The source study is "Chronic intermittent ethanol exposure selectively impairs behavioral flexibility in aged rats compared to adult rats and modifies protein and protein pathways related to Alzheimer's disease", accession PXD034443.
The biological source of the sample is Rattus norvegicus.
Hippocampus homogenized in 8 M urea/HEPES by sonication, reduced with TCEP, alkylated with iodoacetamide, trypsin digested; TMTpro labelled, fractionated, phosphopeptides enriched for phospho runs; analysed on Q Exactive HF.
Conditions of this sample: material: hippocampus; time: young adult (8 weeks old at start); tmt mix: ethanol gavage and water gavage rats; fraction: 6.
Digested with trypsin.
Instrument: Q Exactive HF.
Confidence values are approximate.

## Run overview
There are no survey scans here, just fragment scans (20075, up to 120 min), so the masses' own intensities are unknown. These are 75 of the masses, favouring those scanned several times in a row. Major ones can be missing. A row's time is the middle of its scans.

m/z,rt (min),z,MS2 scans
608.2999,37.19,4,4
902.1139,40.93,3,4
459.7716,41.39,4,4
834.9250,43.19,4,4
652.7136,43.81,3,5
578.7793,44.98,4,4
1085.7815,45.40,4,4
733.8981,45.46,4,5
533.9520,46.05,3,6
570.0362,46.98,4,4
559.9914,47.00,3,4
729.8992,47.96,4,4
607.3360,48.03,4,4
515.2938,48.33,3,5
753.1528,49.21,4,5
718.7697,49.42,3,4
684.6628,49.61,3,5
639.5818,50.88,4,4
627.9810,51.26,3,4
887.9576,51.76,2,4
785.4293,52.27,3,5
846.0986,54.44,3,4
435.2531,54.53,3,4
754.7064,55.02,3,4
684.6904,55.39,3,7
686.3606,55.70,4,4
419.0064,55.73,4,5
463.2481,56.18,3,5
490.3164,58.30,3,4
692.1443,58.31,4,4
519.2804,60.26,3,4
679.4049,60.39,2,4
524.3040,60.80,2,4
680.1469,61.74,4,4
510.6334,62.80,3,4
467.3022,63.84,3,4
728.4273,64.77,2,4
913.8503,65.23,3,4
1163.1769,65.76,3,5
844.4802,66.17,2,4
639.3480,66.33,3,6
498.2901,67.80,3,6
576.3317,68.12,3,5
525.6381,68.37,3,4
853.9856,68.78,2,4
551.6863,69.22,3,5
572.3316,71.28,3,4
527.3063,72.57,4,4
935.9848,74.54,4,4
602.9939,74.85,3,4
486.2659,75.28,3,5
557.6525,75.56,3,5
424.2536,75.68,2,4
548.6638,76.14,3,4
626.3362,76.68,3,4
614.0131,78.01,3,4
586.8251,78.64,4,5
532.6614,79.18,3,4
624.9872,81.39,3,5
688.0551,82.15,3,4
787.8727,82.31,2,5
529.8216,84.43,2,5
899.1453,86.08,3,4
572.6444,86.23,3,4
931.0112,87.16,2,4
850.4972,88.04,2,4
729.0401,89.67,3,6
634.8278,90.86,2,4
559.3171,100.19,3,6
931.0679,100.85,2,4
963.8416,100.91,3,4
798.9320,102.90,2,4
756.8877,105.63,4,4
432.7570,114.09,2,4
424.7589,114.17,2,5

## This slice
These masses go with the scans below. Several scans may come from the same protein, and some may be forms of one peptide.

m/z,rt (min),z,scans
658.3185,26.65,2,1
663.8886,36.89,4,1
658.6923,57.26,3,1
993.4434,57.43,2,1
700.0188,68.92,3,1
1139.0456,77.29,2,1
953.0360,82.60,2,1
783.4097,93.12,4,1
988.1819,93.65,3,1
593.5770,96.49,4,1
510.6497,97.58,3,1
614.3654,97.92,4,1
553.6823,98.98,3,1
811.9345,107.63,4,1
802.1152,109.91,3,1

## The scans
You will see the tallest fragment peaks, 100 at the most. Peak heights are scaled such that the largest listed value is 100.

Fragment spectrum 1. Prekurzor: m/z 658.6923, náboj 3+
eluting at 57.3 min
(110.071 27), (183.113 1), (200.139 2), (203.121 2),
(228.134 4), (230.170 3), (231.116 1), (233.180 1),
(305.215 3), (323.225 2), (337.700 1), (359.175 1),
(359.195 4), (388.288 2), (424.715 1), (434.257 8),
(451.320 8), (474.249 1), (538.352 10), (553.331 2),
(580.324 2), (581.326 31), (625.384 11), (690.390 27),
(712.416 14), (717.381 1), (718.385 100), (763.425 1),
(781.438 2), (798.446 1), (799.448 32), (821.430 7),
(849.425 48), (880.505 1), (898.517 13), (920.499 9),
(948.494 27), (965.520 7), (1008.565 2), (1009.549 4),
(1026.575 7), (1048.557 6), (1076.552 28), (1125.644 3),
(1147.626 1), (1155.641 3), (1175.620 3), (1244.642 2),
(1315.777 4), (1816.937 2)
Match: (tmtpro)-EFHMVQVSSSSK(tmtpro)
Estimated confidence: almost certain
From: Trafficking protein particle complex subunit 8 (Trappc8, F1M9W9)
Matched peaks:
- 110.071: imm(H)
- 200.139: internal-VQ-CO
- 203.121: internal-MV-CO
- 228.134: internal-VQ
- 231.116: internal-MV
- 305.215: intact tag
- 359.175: internal-MVQ
- 434.257: b1+
- 451.320: y1+
- 538.352: y2+
- 553.331: a2+
- 581.326: b2+
- 625.384: y3+
- 690.390: a3+
- 712.416: y4+
- 718.385: b3+
- 781.438: y5-H2O+
- 799.448: y5+
- 821.430: a4+
- 849.425: b4+
- 880.505: y6-H2O+
- 898.517: y6+
- 920.499: a5+
- 948.494: b5+
- 1008.565: y7-H2O+
- 1009.549: y7-NH3+
- 1026.575: y7+
- 1048.557: a6+
- 1076.552: b6+
- 1125.644: y8+
- 1147.626: a7+
- 1175.620: b7+
- 1244.642: b8-H2O+

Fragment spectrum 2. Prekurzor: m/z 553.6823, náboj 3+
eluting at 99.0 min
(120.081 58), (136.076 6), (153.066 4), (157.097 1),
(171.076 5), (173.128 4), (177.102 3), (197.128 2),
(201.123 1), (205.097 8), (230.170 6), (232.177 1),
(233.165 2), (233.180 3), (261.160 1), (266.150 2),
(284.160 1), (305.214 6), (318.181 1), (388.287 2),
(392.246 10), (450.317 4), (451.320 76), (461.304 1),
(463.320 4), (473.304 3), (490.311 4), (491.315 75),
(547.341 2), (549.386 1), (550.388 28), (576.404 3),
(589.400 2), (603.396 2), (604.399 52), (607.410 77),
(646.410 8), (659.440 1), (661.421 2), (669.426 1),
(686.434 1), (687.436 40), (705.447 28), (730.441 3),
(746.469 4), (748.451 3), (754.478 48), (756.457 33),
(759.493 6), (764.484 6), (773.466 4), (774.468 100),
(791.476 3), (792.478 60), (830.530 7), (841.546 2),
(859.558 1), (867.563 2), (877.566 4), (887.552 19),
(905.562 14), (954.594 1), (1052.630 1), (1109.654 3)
Match: (tmtpro)-SVITSIFGVK(tmtpro)
Estimated confidence: almost certain
From: Isoleucine--tRNA ligase, cytoplasmic (Iars1, F1LS86)
Matched peaks:
- 120.081: imm(F)
- 157.097: internal-GV
- 173.128: internal-SI-CO
- 177.102: internal-FG-CO
- 201.123: internal-SI
- 205.097: internal-FG
- 233.165: internal-IF-CO
- 261.160: internal-IF
- 305.214: intact tag
- 318.181: internal-IFG
- 392.246: b1+
- 451.320: y1+
- 463.320: a2+
- 473.304: b2-H2O+
- 491.315: b2+
- 550.388: y2+
- 576.404: a3+
- 589.400: y3-H2O+
- 604.399: b3+
- 607.410: y3+
- 687.436: b4-H2O+
- 705.447: b4+
- 754.478: y4+
- 764.484: a5+
- 774.468: b5-H2O+
- 792.478: b5+
- 867.563: y5+
- 877.566: a6+
- 887.552: b6-H2O+
- 905.562: b6+
- 954.594: y6+
- 1052.630: b7+
- 1109.654: b8+

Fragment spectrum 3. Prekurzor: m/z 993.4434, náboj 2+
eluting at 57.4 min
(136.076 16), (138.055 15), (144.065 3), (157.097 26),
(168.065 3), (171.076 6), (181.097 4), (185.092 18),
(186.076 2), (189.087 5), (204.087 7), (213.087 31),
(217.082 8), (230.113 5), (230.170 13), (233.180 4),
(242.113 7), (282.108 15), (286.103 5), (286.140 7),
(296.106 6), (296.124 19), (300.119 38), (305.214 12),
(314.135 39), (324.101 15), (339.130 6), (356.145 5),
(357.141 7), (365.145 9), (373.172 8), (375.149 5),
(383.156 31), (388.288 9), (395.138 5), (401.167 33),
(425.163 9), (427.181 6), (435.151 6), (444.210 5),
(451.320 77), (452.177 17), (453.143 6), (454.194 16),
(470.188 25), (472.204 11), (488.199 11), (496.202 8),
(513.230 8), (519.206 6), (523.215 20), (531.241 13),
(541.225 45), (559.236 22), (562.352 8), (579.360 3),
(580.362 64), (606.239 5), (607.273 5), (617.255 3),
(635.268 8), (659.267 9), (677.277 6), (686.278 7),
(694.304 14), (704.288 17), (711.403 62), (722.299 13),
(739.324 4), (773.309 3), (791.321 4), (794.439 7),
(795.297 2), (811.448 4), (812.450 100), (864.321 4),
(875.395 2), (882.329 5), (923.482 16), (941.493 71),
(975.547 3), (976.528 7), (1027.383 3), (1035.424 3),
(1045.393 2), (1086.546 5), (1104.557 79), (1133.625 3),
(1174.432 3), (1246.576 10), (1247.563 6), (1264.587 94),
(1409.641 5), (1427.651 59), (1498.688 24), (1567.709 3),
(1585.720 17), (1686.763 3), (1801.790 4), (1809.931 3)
Match: SPDTSAYC(cam)YETMEK(tmtpro)
Estimated confidence: almost certain
From: Microtubule-associated protein 1B (Map1b, P15205)
Matched peaks:
- 136.076: imm(Y)
- 157.097: a2+
- 171.076: internal-TS-H2O
- 185.092: b2+
- 189.087: internal-TS
- 213.087: internal-PD
- 217.082: internal-DT
- 282.108: b3-H2O+
- 296.106: internal-YC(cam)-CO
- 296.124: internal-PDT-H2O
- 300.119: b3+
- 305.214: intact tag
- 314.135: internal-PDT
- 324.101: internal-YC(cam)
- 373.172: a4+
- 375.149: internal-DTSA
- 383.156: b4-H2O+
- 395.138: internal-AYC(cam)
- 401.167: b4+
- 451.320: y1+
- 453.143: internal-C(cam)YE
- 470.188: b5-H2O+
- 472.204: internal-PDTSA
- 488.199: b5+
- 531.241: a6+
- 541.225: b6-H2O+
- 559.236: b6+
- 562.352: y2-H2O+
- 580.362: y2+
- 635.268: internal-PDTSAY
- 694.304: a7+
- 704.288: b7-H2O+
- 711.403: y3+
- 722.299: b7+
- 794.439: y4-H2O+
- 812.450: y4+
- 864.321: b8-H2O+
- 882.329: b8+
- 923.482: y5-H2O+
- 941.493: y5+
- 1027.383: b9-H2O+
- 1045.393: b9+
- 1086.546: y6-H2O+
- 1104.557: y6+
- 1174.432: b10+
- 1246.576: y7-H2O+
- 1247.563: y7-NH3+
- 1264.587: y7+
- 1409.641: y8-H2O+
- 1427.651: y8+
- 1498.688: y9+
- 1567.709: y10-H2O+
- 1585.720: y10+
- 1686.763: y11+
- 1801.790: y12+

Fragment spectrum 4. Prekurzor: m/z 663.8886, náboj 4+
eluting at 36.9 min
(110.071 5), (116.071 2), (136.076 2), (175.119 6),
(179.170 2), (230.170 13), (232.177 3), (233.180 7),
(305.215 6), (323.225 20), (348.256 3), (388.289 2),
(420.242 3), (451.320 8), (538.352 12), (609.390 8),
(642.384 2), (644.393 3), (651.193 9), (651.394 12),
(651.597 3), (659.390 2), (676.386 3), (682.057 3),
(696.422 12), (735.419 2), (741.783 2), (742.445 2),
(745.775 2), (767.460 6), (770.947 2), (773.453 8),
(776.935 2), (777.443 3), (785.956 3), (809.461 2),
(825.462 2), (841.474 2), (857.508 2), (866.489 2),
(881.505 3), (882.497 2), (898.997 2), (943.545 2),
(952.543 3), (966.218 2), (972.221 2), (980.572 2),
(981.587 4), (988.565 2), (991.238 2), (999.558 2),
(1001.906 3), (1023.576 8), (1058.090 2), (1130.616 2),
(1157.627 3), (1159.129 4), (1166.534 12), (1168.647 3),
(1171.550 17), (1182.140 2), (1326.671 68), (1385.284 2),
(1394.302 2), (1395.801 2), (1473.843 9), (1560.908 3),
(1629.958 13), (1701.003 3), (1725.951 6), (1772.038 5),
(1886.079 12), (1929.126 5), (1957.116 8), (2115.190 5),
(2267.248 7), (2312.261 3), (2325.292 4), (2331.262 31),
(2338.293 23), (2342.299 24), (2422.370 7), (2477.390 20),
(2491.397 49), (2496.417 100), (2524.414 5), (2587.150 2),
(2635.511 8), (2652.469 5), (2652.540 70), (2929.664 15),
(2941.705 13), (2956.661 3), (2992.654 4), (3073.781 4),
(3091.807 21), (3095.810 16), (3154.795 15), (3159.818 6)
Match: (tmtpro)-DK(tmtpro)ETK(tmtpro)N(deam)AANASASK(tmtpro)
Estimated confidence: highly likely
From: Microtubule-associated protein 1B (Map1b, P15205)
Matched peaks:
- 305.215: intact tag
- 420.242: b1+
- 451.320: y1+
- 538.352: y2+
- 609.390: y3+
- 659.390: precursor-H2O++++
- 682.057: b11+++
- 696.422: y4+
- 767.460: y5+
- 777.443: y10-NH3++
- 785.956: y10++
- 881.505: y6+
- 943.545: b9++
- 952.543: y7+
- 981.587: b3+
- 1023.576: y8+
- 1058.090: b12++
- 1629.958: b6+
- 1701.003: b7+
- 1772.038: b8+
- 1886.079: b9+
- 1929.126: a10+
- 1957.116: b10+
- 2115.190: b12+
- 2652.540: precursor+

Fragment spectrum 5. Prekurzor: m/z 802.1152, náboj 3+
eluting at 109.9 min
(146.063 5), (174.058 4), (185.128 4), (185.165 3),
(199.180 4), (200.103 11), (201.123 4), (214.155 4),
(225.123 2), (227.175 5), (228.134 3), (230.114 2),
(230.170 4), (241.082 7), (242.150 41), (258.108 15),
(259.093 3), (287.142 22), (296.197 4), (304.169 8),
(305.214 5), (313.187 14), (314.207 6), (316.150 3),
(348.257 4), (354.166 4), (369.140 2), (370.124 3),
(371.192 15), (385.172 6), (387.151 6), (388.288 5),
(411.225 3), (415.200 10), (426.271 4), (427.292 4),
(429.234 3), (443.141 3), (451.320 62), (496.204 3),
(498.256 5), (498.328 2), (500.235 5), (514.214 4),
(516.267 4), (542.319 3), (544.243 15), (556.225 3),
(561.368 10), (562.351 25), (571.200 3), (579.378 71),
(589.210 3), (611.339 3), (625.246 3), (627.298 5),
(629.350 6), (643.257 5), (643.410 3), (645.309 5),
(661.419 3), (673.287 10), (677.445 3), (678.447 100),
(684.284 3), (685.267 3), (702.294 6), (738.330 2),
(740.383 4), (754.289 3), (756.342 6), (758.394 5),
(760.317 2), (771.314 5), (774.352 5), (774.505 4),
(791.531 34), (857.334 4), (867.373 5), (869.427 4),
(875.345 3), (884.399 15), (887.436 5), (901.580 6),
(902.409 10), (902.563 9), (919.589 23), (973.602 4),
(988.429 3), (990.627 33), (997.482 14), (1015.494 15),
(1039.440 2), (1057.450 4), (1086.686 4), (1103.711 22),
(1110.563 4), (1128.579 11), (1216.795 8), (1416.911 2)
Match: (ac)-MLQEESDLSLIIAQIVQK(tmtpro)
Estimated confidence: almost certain
From: TBC1 domain family, member 19 (Tbc1d19, A6IJF4)
Matched peaks:
- 146.063: a1+
- 174.058: b1+
- 185.128: internal-IA
- 199.180: internal-LI-CO
- 200.103: internal-AQ
- 201.123: internal-LS
- 214.155: internal-LQ-CO
- 227.175: internal-LI
- 228.134: internal-VQ
- 230.114: internal-QE-CO
- 241.082: internal-EE-H2O
- 242.150: internal-LQ
- 258.108: internal-QE
- 259.093: internal-EE
- 287.142: b2+
- 296.197: internal-LSL-H2O
- 305.214: intact tag
- 313.187: internal-IAQ
- 314.207: internal-LSL
- 316.150: internal-SDL
- 369.140: internal-QEE-H2O
- 371.192: internal-LQE
- 387.151: internal-QEE
- 415.200: b3+
- 426.271: internal-IIAQ
- 427.292: internal-LSLI
- 429.234: internal-DLSL
- 451.320: y1+
- 500.235: internal-LQEE
- 544.243: b4+
- 561.368: y2-H2O+
- 562.351: y2-NH3+
- 579.378: y2+
- 661.419: y3-NH3+
- 673.287: b5+
- 678.447: y3+
- 760.317: b6+
- 774.505: y4-NH3+
- 791.531: y4+
- 857.334: b7-H2O+
- 875.345: b7+
- 902.563: y5-NH3+
- 919.589: y5+
- 973.602: y6-NH3+
- 988.429: b8+
- 990.627: y6+
- 1057.450: b9-H2O+
- 1086.686: y7-NH3+
- 1103.711: y7+
- 1216.795: y8+
- 1416.911: y10+

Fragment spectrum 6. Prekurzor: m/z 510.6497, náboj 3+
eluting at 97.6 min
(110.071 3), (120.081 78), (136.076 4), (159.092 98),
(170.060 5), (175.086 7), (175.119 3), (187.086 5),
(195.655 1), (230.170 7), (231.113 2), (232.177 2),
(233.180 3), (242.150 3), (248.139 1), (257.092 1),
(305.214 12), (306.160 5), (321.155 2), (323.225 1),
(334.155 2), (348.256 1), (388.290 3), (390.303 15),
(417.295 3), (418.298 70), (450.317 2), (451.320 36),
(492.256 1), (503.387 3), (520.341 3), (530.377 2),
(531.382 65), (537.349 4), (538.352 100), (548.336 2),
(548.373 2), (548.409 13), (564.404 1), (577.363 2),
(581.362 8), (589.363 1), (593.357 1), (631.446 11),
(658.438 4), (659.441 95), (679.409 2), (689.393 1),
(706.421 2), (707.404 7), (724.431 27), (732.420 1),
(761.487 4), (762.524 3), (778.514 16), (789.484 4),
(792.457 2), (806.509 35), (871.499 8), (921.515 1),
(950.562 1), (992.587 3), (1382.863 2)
Match: (tmtpro)-ILQFWSK(tmtpro)
Estimated confidence: almost certain
From: Isoleucine--tRNA ligase, cytoplasmic (Iars1, F1LS86)
Matched peaks:
- 120.081: imm(F)
- 159.092: imm(W)
- 242.150: internal-LQ
- 305.214: intact tag
- 306.160: internal-FW-CO
- 334.155: internal-FW
- 390.303: a1+
- 418.298: b1+
- 451.320: y1+
- 503.387: a2+
- 520.341: y2-H2O+
- 531.382: b2+
- 538.352: y2+
- 631.446: a3+
- 659.441: b3+
- 706.421: y3-H2O+
- 707.404: y3-NH3+
- 724.431: y3+
- 778.514: a4+
- 789.484: b4-NH3+
- 806.509: b4+
- 871.499: y4+
- 992.587: b5+

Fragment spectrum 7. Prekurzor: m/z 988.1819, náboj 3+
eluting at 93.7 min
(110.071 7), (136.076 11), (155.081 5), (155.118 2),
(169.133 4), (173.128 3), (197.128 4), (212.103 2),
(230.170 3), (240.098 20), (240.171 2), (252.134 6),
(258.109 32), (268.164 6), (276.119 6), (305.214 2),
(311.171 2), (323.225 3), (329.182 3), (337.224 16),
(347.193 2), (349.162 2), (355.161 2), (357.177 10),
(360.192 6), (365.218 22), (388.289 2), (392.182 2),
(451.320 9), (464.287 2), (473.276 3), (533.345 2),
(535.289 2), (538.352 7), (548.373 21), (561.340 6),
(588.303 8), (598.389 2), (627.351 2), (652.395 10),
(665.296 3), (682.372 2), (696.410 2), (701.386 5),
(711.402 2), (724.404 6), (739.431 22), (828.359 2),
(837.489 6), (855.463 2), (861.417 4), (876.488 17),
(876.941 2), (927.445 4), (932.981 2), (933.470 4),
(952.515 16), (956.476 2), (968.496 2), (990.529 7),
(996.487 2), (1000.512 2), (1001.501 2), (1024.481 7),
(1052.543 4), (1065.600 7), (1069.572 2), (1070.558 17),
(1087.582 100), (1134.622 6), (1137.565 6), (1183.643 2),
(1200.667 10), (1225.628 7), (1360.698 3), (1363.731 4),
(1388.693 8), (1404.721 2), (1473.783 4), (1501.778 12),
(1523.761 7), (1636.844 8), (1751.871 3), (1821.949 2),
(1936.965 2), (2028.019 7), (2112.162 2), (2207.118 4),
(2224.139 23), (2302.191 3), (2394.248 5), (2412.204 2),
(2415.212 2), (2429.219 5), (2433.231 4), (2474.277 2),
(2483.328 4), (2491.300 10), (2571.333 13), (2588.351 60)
Match: SSTVPPGLPVYLDLC(cam)YIPNHSNSK(tmtpro)
Estimated confidence: almost certain
From: Microtubule-associated protein 1B (Map1b, P15205)
Matched peaks:
- 110.071: imm(H)
- 136.076: imm(Y)
- 155.081: internal-PG
- 169.133: internal-VP-CO
- 197.128: internal-VP
- 212.103: internal-PN
- 252.134: internal-PPG
- 258.109: b3-H2O+
- 268.164: internal-PGL
- 276.119: b3+
- 305.214: intact tag
- 349.162: internal-PNH
- 357.177: b4-H2O+
- 360.192: internal-PVY
- 365.218: internal-PPGL
- 392.182: internal-YLD
- 451.320: y1+
- 464.287: internal-PGLPV
- 473.276: internal-LPVY
- 535.289: y7-H2O++
- 538.352: y2+
- 561.340: internal-PPGLPV
- 588.303: internal-PVYLD
- 627.351: internal-PGLPVY
- 652.395: y3+
- 682.372: y9++
- 701.386: internal-PVYLDL
- 739.431: y4+
- 876.488: y5+
- 932.981: y13++
- 990.529: y6+
- 1069.572: y7-H2O+
- 1070.558: y7-NH3+
- 1087.582: y7+
- 1183.643: y8-NH3+
- 1200.667: y8+
- 1363.731: y9+
- 1523.761: y10+
- 1636.844: y11+
- 1751.871: y12+
- 2028.019: y14+
- 2394.248: y18+
- 2474.277: y19-NH3+
- 2491.300: y19+
- 2571.333: y20-NH3+
- 2588.351: y20+

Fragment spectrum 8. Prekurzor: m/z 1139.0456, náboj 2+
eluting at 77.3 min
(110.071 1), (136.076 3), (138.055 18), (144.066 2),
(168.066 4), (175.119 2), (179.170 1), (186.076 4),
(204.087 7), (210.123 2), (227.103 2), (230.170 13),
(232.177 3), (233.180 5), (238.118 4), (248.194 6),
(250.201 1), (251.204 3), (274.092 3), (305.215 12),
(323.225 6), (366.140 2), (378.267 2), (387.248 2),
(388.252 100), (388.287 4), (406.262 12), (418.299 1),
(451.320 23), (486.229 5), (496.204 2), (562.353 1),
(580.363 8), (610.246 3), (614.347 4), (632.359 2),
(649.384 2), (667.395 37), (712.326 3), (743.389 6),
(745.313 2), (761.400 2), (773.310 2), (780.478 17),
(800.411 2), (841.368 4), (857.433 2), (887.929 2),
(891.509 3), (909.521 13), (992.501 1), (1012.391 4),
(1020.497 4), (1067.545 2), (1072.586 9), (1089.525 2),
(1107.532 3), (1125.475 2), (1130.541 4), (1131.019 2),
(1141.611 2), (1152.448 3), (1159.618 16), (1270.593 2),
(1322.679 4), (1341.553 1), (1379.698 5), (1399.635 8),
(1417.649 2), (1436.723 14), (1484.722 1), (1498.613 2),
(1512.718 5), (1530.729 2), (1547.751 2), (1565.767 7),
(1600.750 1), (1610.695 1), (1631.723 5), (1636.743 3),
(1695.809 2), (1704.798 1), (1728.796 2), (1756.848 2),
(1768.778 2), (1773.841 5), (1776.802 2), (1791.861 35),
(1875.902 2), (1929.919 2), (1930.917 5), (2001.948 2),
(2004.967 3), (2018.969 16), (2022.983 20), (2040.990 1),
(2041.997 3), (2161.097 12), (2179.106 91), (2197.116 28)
Match: (tmtpro)-T(ph)PEEGGYSYEISEK(tmtpro)
Estimated confidence: almost certain
From: Microtubule-associated protein 1B (Map1b, P15205)
Matched peaks:
- 136.076: imm(Y)
- 305.215: intact tag
- 451.320: y1+
- 486.229: b1+
- 562.353: y2-H2O+
- 580.363: y2+
- 614.347: b3-H3PO4+
- 649.384: y3-H2O+
- 667.395: y3+
- 712.326: b3+
- 743.389: b4-H3PO4+
- 780.478: y4+
- 800.411: b5-H3PO4+
- 841.368: b4+
- 857.433: b6-H3PO4+
- 887.929: y13-NH3++
- 891.509: y5-H2O+
- 909.521: y5+
- 1020.497: b7-H3PO4+
- 1072.586: y6+
- 1107.532: b8-H3PO4+
- 1130.541: precursor-NH3++
- 1141.611: y7-H2O+
- 1159.618: y7+
- 1270.593: b9-H3PO4+
- 1322.679: y8+
- 1379.698: y9+
- 1399.635: b10-H3PO4+
- 1436.723: y10+
- 1512.718: b11-H3PO4+
- 1547.751: y11-H2O+
- 1565.767: y11+
- 1610.695: b11+
- 1728.796: b13-H3PO4+
- 1773.841: y13-H2O+
- 1791.861: y13+

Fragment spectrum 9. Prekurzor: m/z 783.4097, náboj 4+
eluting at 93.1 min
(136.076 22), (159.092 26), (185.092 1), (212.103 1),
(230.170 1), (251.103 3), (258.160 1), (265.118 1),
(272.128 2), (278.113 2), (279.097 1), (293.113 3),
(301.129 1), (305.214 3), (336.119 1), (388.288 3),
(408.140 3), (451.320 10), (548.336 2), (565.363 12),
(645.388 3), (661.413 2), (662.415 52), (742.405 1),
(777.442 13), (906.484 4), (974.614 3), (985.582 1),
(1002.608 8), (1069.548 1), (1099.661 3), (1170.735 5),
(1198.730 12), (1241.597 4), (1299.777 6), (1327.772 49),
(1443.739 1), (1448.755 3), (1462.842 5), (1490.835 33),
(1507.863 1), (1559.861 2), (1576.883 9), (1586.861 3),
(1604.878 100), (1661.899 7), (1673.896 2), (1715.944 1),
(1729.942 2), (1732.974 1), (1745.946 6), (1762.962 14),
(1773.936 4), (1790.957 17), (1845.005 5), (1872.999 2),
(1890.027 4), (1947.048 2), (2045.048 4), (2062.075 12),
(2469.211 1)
Match: (tmtpro)-LRPISMPVEYNWVGDYEDPNK(tmtpro)
Estimated confidence: almost certain
From: Connector enhancer of kinase suppressor of ras 2 (Cnksr2, Q9Z1T4)
Matched peaks:
- 136.076: imm(Y)
- 159.092: imm(W)
- 212.103: internal-PN
- 251.103: internal-DY-CO
- 265.118: internal-EY-CO
- 278.113: internal-YN
- 279.097: internal-DY
- 293.113: internal-EY
- 301.129: internal-NW
- 305.214: intact tag
- 336.119: internal-GDY
- 408.140: internal-DYE
- 451.320: y1+
- 548.336: y2-NH3+
- 565.363: y2+
- 645.388: y3-NH3+
- 662.415: y3+
- 777.442: y4+
- 906.484: y5+
- 974.614: a6+
- 985.582: b6-NH3+
- 1002.608: b6+
- 1069.548: y6+
- 1099.661: b7+
- 1170.735: a8+
- 1198.730: b8+
- 1241.597: y8+
- 1299.777: a9+
- 1327.772: b9+
- 1462.842: a10+
- 1490.835: b10+
- 1576.883: a11+
- 1586.861: b11-H2O+
- 1604.878: b11+
- 1762.962: a12+
- 1773.936: b12-NH3+
- 1790.957: b12+
- 1872.999: b13-NH3+
- 1890.027: b13+
- 1947.048: b14+
- 2045.048: b15-NH3+
- 2062.075: b15+
- 2469.211: b18+

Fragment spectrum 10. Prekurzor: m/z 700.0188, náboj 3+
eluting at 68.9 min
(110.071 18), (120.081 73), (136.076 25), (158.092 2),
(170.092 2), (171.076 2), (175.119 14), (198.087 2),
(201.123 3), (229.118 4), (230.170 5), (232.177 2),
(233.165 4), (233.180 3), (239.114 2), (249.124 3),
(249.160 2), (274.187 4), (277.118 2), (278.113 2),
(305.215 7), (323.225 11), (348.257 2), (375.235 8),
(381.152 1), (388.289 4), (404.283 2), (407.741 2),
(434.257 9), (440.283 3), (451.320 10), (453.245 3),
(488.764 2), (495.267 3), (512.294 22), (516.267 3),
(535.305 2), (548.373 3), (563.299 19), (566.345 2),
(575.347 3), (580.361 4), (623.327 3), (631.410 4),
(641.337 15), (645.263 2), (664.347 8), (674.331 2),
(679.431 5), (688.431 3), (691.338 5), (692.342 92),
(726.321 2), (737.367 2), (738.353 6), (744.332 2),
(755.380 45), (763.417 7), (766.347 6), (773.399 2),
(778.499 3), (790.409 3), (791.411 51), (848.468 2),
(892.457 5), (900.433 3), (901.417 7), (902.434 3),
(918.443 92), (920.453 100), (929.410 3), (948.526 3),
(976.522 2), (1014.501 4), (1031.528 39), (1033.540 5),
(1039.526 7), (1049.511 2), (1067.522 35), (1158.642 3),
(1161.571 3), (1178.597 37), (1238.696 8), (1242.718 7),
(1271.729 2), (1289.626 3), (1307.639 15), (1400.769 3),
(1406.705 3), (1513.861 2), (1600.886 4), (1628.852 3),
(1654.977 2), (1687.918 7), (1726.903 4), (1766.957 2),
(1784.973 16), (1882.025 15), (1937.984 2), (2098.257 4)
Match: (tmtpro)-EEEVEFLYNEHTVR
Estimated confidence: almost certain
From: Isoleucine--tRNA ligase, cytoplasmic (Iars1, F1LS86)
Matched peaks:
- 110.071: imm(H)
- 120.081: imm(F)
- 136.076: imm(Y)
- 158.092: y1-NH3+
- 175.119: y1+
- 201.123: internal-TV
- 229.118: internal-EV
- 239.114: internal-HT
- 249.124: internal-EF-CO
- 274.187: y2+
- 277.118: internal-EF
- 278.113: internal-YN
- 305.215: intact tag
- 375.235: y3+
- 381.152: internal-NEH
- 434.257: b1+
- 495.267: y4-NH3+
- 512.294: y4+
- 516.267: y8++
- 535.305: a2+
- 563.299: b2+
- 623.327: y5-H2O+
- 641.337: y5+
- 664.347: a3+
- 674.331: b3-H2O+
- 692.342: b3+
- 737.367: y6-H2O+
- 738.353: y6-NH3+
- 755.380: y6+
- 763.417: a4+
- 773.399: b4-H2O+
- 791.411: b4+
- 892.457: a5+
- 900.433: y7-H2O+
- 901.417: y7-NH3+
- 918.443: y7+
- 920.453: b5+
- 1014.501: y8-NH3+
- 1031.528: y8+
- 1039.526: a6+
- 1049.511: b6-H2O+
- 1067.522: b6+
- 1161.571: y9-NH3+
- 1178.597: y9+
- 1289.626: y10-H2O+
- 1307.639: y10+
- 1406.705: y11+
Likely co-fragmented peptide: (tmtpro)-AAQLC(cam)GAGM(ox)AAVVEK(tmtpro) (3+, m/z 700.72): y1+ 451.320, b3+ 575.347, y2+ 580.361, y3+ 679.431, b4+ 688.431, y4+ 778.499, b7+ 976.522, b8+ 1033.540

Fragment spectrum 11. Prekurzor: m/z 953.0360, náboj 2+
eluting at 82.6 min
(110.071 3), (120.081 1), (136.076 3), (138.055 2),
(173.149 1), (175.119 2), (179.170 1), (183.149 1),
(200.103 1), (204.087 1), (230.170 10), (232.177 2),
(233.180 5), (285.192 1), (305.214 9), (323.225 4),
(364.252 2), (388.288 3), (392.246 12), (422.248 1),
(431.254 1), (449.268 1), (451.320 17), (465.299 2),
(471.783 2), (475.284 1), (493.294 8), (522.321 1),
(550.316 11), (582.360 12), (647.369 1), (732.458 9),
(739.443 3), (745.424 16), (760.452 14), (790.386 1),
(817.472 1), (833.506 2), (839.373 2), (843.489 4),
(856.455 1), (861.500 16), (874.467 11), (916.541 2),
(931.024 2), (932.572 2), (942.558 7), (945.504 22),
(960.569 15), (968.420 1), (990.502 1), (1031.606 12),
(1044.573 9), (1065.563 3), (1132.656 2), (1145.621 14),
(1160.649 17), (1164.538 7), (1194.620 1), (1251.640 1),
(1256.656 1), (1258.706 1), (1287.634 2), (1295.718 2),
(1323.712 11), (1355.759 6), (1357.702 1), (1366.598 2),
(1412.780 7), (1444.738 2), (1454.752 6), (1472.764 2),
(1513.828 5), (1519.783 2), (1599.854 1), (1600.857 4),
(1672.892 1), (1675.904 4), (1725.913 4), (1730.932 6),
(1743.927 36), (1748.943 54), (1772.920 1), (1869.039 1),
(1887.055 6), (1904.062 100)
Match: (tmtpro)-STGPITVAEYMK(tmtpro)
Estimated confidence: almost certain
From: Protein arginine methyltransferase NDUFAF7, mitochondrial (Ndufaf7, Q5XI79)
Matched peaks:
- 136.076: imm(Y)
- 305.214: intact tag
- 364.252: a1+
- 392.246: b1+
- 451.320: y1+
- 465.299: a2+
- 475.284: b2-H2O+
- 493.294: b2+
- 522.321: a3+
- 550.316: b3+
- 582.360: y2+
- 647.369: b4+
- 732.458: a5+
- 745.424: y3+
- 760.452: b5+
- 833.506: a6+
- 843.489: b6-H2O+
- 856.455: y4-H2O+
- 861.500: b6+
- 874.467: y4+
- 932.572: a7+
- 942.558: b7-H2O+
- 945.504: y5+
- 960.569: b7+
- 1031.606: b8+
- 1044.573: y6+
- 1132.656: a9+
- 1145.621: y7+
- 1160.649: b9+
- 1258.706: y8+
- 1295.718: a10+
- 1323.712: b10+
- 1355.759: y9+
- 1412.780: y10+
- 1454.752: b11+
- 1513.828: y11+

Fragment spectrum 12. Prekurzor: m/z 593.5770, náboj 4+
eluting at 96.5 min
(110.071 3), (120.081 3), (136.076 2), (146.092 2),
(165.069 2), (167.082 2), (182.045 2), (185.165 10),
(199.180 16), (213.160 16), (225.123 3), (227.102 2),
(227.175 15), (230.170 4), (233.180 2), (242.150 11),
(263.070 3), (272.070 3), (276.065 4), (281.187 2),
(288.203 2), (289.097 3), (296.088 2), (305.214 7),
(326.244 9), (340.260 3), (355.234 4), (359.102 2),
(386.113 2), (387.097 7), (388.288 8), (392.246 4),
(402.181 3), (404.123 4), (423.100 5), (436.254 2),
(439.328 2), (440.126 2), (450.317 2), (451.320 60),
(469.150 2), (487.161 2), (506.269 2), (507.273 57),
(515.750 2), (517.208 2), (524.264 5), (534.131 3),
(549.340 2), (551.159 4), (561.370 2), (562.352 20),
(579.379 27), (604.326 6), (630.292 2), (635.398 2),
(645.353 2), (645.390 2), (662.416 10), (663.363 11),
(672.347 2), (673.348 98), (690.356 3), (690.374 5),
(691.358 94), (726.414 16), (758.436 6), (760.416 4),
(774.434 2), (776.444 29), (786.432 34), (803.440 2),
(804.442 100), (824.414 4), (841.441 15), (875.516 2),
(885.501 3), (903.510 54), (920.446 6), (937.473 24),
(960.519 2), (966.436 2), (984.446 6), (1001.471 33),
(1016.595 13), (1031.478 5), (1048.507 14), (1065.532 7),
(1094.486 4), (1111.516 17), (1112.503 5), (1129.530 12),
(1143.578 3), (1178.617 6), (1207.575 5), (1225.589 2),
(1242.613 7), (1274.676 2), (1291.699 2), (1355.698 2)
Match: (tmtpro)-SDPSIVLLLQC(cam)DM(ox)QK(tmtpro)
Estimated confidence: almost certain
From: Hippocalcin-like protein 4 (Hpcal4, P35332)
Matched peaks:
- 185.165: internal-IV-CO
- 199.180: internal-LL-CO
- 213.160: internal-IV
- 227.175: internal-LL
- 242.150: internal-LQ
- 263.070: internal-DM(ox)
- 276.065: internal-C(cam)D
- 289.097: internal-QC(cam)
- 305.214: intact tag
- 326.244: internal-IVL
- 340.260: internal-LLL
- 355.234: internal-LLQ
- 392.246: b1+
- 402.181: internal-LQC(cam)
- 404.123: internal-QC(cam)D
- 423.100: internal-C(cam)DM(ox)
- 439.328: internal-IVLL
- 451.320: y1+
- 507.273: b2+
- 517.208: internal-LQC(cam)D
- 551.159: internal-QC(cam)DM(ox)
- 561.370: y2-H2O+
- 562.352: y2-NH3+
- 579.379: y2+
- 604.326: b3+
- 662.416: y3-CH4SO+
- 663.363: a4+
- 673.348: b4-H2O+
- 691.358: b4+
- 726.414: y3+
- 776.444: a5+
- 786.432: b5-H2O+
- 804.442: b5+
- 824.414: y4-NH3+
- 841.441: y4+
- 875.516: a6+
- 885.501: b6-H2O+
- 903.510: b6+
- 937.473: y5-CH4SO+
- 984.446: y5-NH3+
- 1001.471: y5+
- 1016.595: b7+
- 1065.532: y6-CH4SO+
- 1111.516: y6-H2O+
- 1112.503: y6-NH3+
- 1129.530: y6+
- 1178.617: y7-CH4SO+
- 1225.589: y7-NH3+
- 1242.613: y7+
- 1291.699: y8-CH4SO+
- 1355.698: y8+

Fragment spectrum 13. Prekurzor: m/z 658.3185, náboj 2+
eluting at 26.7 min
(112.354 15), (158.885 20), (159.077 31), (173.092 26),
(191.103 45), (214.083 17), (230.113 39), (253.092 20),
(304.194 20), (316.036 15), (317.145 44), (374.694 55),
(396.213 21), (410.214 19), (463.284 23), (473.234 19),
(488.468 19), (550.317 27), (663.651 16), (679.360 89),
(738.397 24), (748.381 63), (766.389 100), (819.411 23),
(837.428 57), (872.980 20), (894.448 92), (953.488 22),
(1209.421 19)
Match: (tmtpro)-SASESAGSSGTA
Estimated confidence: almost certain
From: Receptor expression-enhancing protein (Reep1, A0A8I6GDV4)
Matched peaks:
- 159.077: internal-AS
- 173.092: y2-H2O+
- 191.103: y2+
- 230.113: y3-H2O+
- 317.145: y4-H2O+
- 463.284: b2+
- 550.317: b3+
- 679.360: b4+
- 738.397: a5+
- 748.381: b5-H2O+
- 766.389: b5+
- 819.411: b6-H2O+
- 837.428: b6+
- 894.448: b7+

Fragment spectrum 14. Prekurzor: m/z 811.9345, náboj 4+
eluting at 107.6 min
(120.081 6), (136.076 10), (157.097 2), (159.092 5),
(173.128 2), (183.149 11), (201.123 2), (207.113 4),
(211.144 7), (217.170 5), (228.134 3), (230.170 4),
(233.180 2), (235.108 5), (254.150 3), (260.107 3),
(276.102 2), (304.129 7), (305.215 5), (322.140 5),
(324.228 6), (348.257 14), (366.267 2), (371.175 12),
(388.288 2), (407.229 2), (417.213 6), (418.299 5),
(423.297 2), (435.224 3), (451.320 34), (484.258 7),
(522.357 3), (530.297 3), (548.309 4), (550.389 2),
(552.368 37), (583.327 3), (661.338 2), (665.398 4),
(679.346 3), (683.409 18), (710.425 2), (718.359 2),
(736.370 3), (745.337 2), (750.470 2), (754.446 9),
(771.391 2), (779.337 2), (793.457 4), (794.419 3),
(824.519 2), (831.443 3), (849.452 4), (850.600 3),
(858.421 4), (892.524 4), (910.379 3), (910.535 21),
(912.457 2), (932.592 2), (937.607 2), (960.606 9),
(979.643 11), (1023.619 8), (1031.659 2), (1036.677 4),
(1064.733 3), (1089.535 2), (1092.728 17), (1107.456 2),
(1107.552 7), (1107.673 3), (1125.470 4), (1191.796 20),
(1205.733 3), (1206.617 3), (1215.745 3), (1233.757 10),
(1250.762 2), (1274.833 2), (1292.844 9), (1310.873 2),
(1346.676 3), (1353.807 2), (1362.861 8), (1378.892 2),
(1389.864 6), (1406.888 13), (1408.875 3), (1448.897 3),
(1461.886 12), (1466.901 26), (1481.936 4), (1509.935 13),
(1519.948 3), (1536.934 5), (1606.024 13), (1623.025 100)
Match: YASILMGISNGVGTLSGMVC(cam)PIIVGAMTK(tmtpro)
Estimated confidence: more likely than not
Close rivals: YASILMGISNGVGTLSGMVC(cam)PLIVGAMTK(tmtpro) (less likely)
From: Vesicular glutamate transporter 1 (Slc17a7, Q62634) (or a close relative)
Matched peaks under the best match:
- 136.076: imm(Y)
- 207.113: a2+
- 228.134: internal-VGA
- 235.108: b2+
- 260.107: internal-GAM
- 276.102: internal-SGM
- 304.129: b3-H2O+
- 305.215: intact tag
- 322.140: b3+
- 324.228: internal-PII
- 371.175: internal-C(cam)PI
- 407.229: a4+
- 417.213: b4-H2O+
- 423.297: internal-PIIV
- 435.224: b4+
- 451.320: y1+
- 484.258: internal-C(cam)PII
- 530.297: b5-H2O+
- 548.309: b5+
- 552.368: y2+
- 661.338: b6-H2O+
- 665.398: y3-H2O+
- 679.346: b6+
- 683.409: y3+
- 718.359: b7-H2O+
- 736.370: b7+
- 754.446: y4+
- 793.457: y5-H2O+
- 831.443: b8-H2O+
- 849.452: b8+
- 892.524: y6-H2O+
- 910.535: y6+
- 1023.619: y7+
- 1089.535: b11-H2O+
- 1107.552: b11+
- 1206.617: b12+
- 1215.745: y9-H2O+
- 1233.757: y9+
- 1346.676: b14-H2O+

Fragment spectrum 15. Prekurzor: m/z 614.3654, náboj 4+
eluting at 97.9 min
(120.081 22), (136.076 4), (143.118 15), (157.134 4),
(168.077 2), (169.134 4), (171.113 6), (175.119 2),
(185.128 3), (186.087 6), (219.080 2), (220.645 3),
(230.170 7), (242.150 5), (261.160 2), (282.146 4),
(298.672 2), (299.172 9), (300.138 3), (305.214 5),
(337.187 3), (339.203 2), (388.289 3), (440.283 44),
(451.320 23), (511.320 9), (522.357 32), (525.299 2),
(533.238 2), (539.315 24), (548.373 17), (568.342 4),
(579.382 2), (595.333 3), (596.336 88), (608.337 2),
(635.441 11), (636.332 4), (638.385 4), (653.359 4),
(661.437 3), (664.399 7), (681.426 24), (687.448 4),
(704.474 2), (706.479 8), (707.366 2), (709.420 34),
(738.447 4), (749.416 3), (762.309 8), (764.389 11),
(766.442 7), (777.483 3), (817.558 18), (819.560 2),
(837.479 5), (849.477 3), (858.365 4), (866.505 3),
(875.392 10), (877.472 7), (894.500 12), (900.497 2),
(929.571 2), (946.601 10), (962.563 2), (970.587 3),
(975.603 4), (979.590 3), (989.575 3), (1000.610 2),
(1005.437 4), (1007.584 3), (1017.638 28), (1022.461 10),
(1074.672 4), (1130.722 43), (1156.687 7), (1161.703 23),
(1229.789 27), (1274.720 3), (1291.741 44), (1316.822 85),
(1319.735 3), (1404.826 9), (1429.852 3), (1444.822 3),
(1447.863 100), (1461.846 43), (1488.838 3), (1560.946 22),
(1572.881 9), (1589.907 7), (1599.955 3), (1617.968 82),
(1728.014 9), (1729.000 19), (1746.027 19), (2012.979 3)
Match: (tmtpro)-YAGLQGLMSVLAEIRPK(tmtpro)
Estimated confidence: almost certain
From: Glycogen debranching enzyme (Agl, A6HVA9)
Matched peaks:
- 136.076: imm(Y)
- 143.118: internal-GL-CO
- 157.134: internal-LA-CO
- 171.113: internal-GL
- 185.128: internal-LA
- 186.087: internal-QG
- 219.080: internal-MS
- 242.150: internal-LQ
- 299.172: internal-GLQ
- 305.214: intact tag
- 440.283: a1+
- 451.320: y1+
- 511.320: a2+
- 539.315: b2+
- 548.373: y2+
- 568.342: a3+
- 596.336: b3+
- 681.426: a4+
- 687.448: y3-NH3+
- 704.474: y3+
- 709.420: b4+
- 817.558: y4+
- 837.479: b5+
- 866.505: a6+
- 877.472: b6-NH3+
- 894.500: b6+
- 929.571: y5-NH3+
- 946.601: y5+
- 979.590: a7+
- 989.575: b7-H2O+
- 1000.610: y6-NH3+
- 1007.584: b7+
- 1017.638: y6+
- 1130.722: y7+
- 1229.789: y8+
- 1316.822: y9+
- 1429.852: y10-H2O+
- 1447.863: y10+
- 1560.946: y11+
- 1599.955: y12-H2O+
- 1617.968: y12+
- 1728.014: y13-H2O+
- 1729.000: y13-NH3+
- 1746.027: y13+

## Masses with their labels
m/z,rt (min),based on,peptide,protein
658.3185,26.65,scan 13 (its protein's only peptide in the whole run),(tmtpro)-SASESAGSSGTA,Reep1 (rests on one peptide)
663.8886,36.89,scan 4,(tmtpro)-DK(tmtpro)ETK(tmtpro)N(deam)AANASASK(tmtpro),Map1b
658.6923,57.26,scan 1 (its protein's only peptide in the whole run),(tmtpro)-EFHMVQVSSSSK(tmtpro),Trappc8 (rests on one peptide)
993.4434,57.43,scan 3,SPDTSAYC(cam)YETMEK(tmtpro),Map1b
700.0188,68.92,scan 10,(tmtpro)-EEEVEFLYNEHTVR,Iars1
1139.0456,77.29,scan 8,(tmtpro)-T(ph)PEEGGYSYEISEK(tmtpro),Map1b
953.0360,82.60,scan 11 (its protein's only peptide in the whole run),(tmtpro)-STGPITVAEYMK(tmtpro),Ndufaf7 (rests on one peptide)
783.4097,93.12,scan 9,(tmtpro)-LRPISMPVEYNWVGDYEDPNK(tmtpro),Cnksr2
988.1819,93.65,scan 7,SSTVPPGLPVYLDLC(cam)YIPNHSNSK(tmtpro),Map1b
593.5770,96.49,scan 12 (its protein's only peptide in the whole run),(tmtpro)-SDPSIVLLLQC(cam)DM(ox)QK(tmtpro),Hpcal4 (rests on one peptide)
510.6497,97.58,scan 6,(tmtpro)-ILQFWSK(tmtpro),Iars1
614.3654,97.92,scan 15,(tmtpro)-YAGLQGLMSVLAEIRPK(tmtpro),Agl
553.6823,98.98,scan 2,(tmtpro)-SVITSIFGVK(tmtpro),Iars1
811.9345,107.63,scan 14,YASILMGISNGVGTLSGMVC(cam)PIIVGAMTK(tmtpro) (I or L uncertain),Slc17a7 (or a close relative)
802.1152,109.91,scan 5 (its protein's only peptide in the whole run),(ac)-MLQEESDLSLIIAQIVQK(tmtpro),Tbc1d19 (rests on one peptide)

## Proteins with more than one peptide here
- Scans 2, 6 and 10: 3 peptides of Isoleucine--tRNA ligase, cytoplasmic (Iars1, F1LS86). These scans cover residues 18-24, 673-686 and 1116-1125 of its 1262 residues.
- Scans 3, 4, 7 and 8: 4 peptides of Microtubule-associated protein 1B (Map1b, P15205). These scans cover residues 1942-1955, 2027-2040, 2310-2323 and 2340-2363 of its 2461 residues.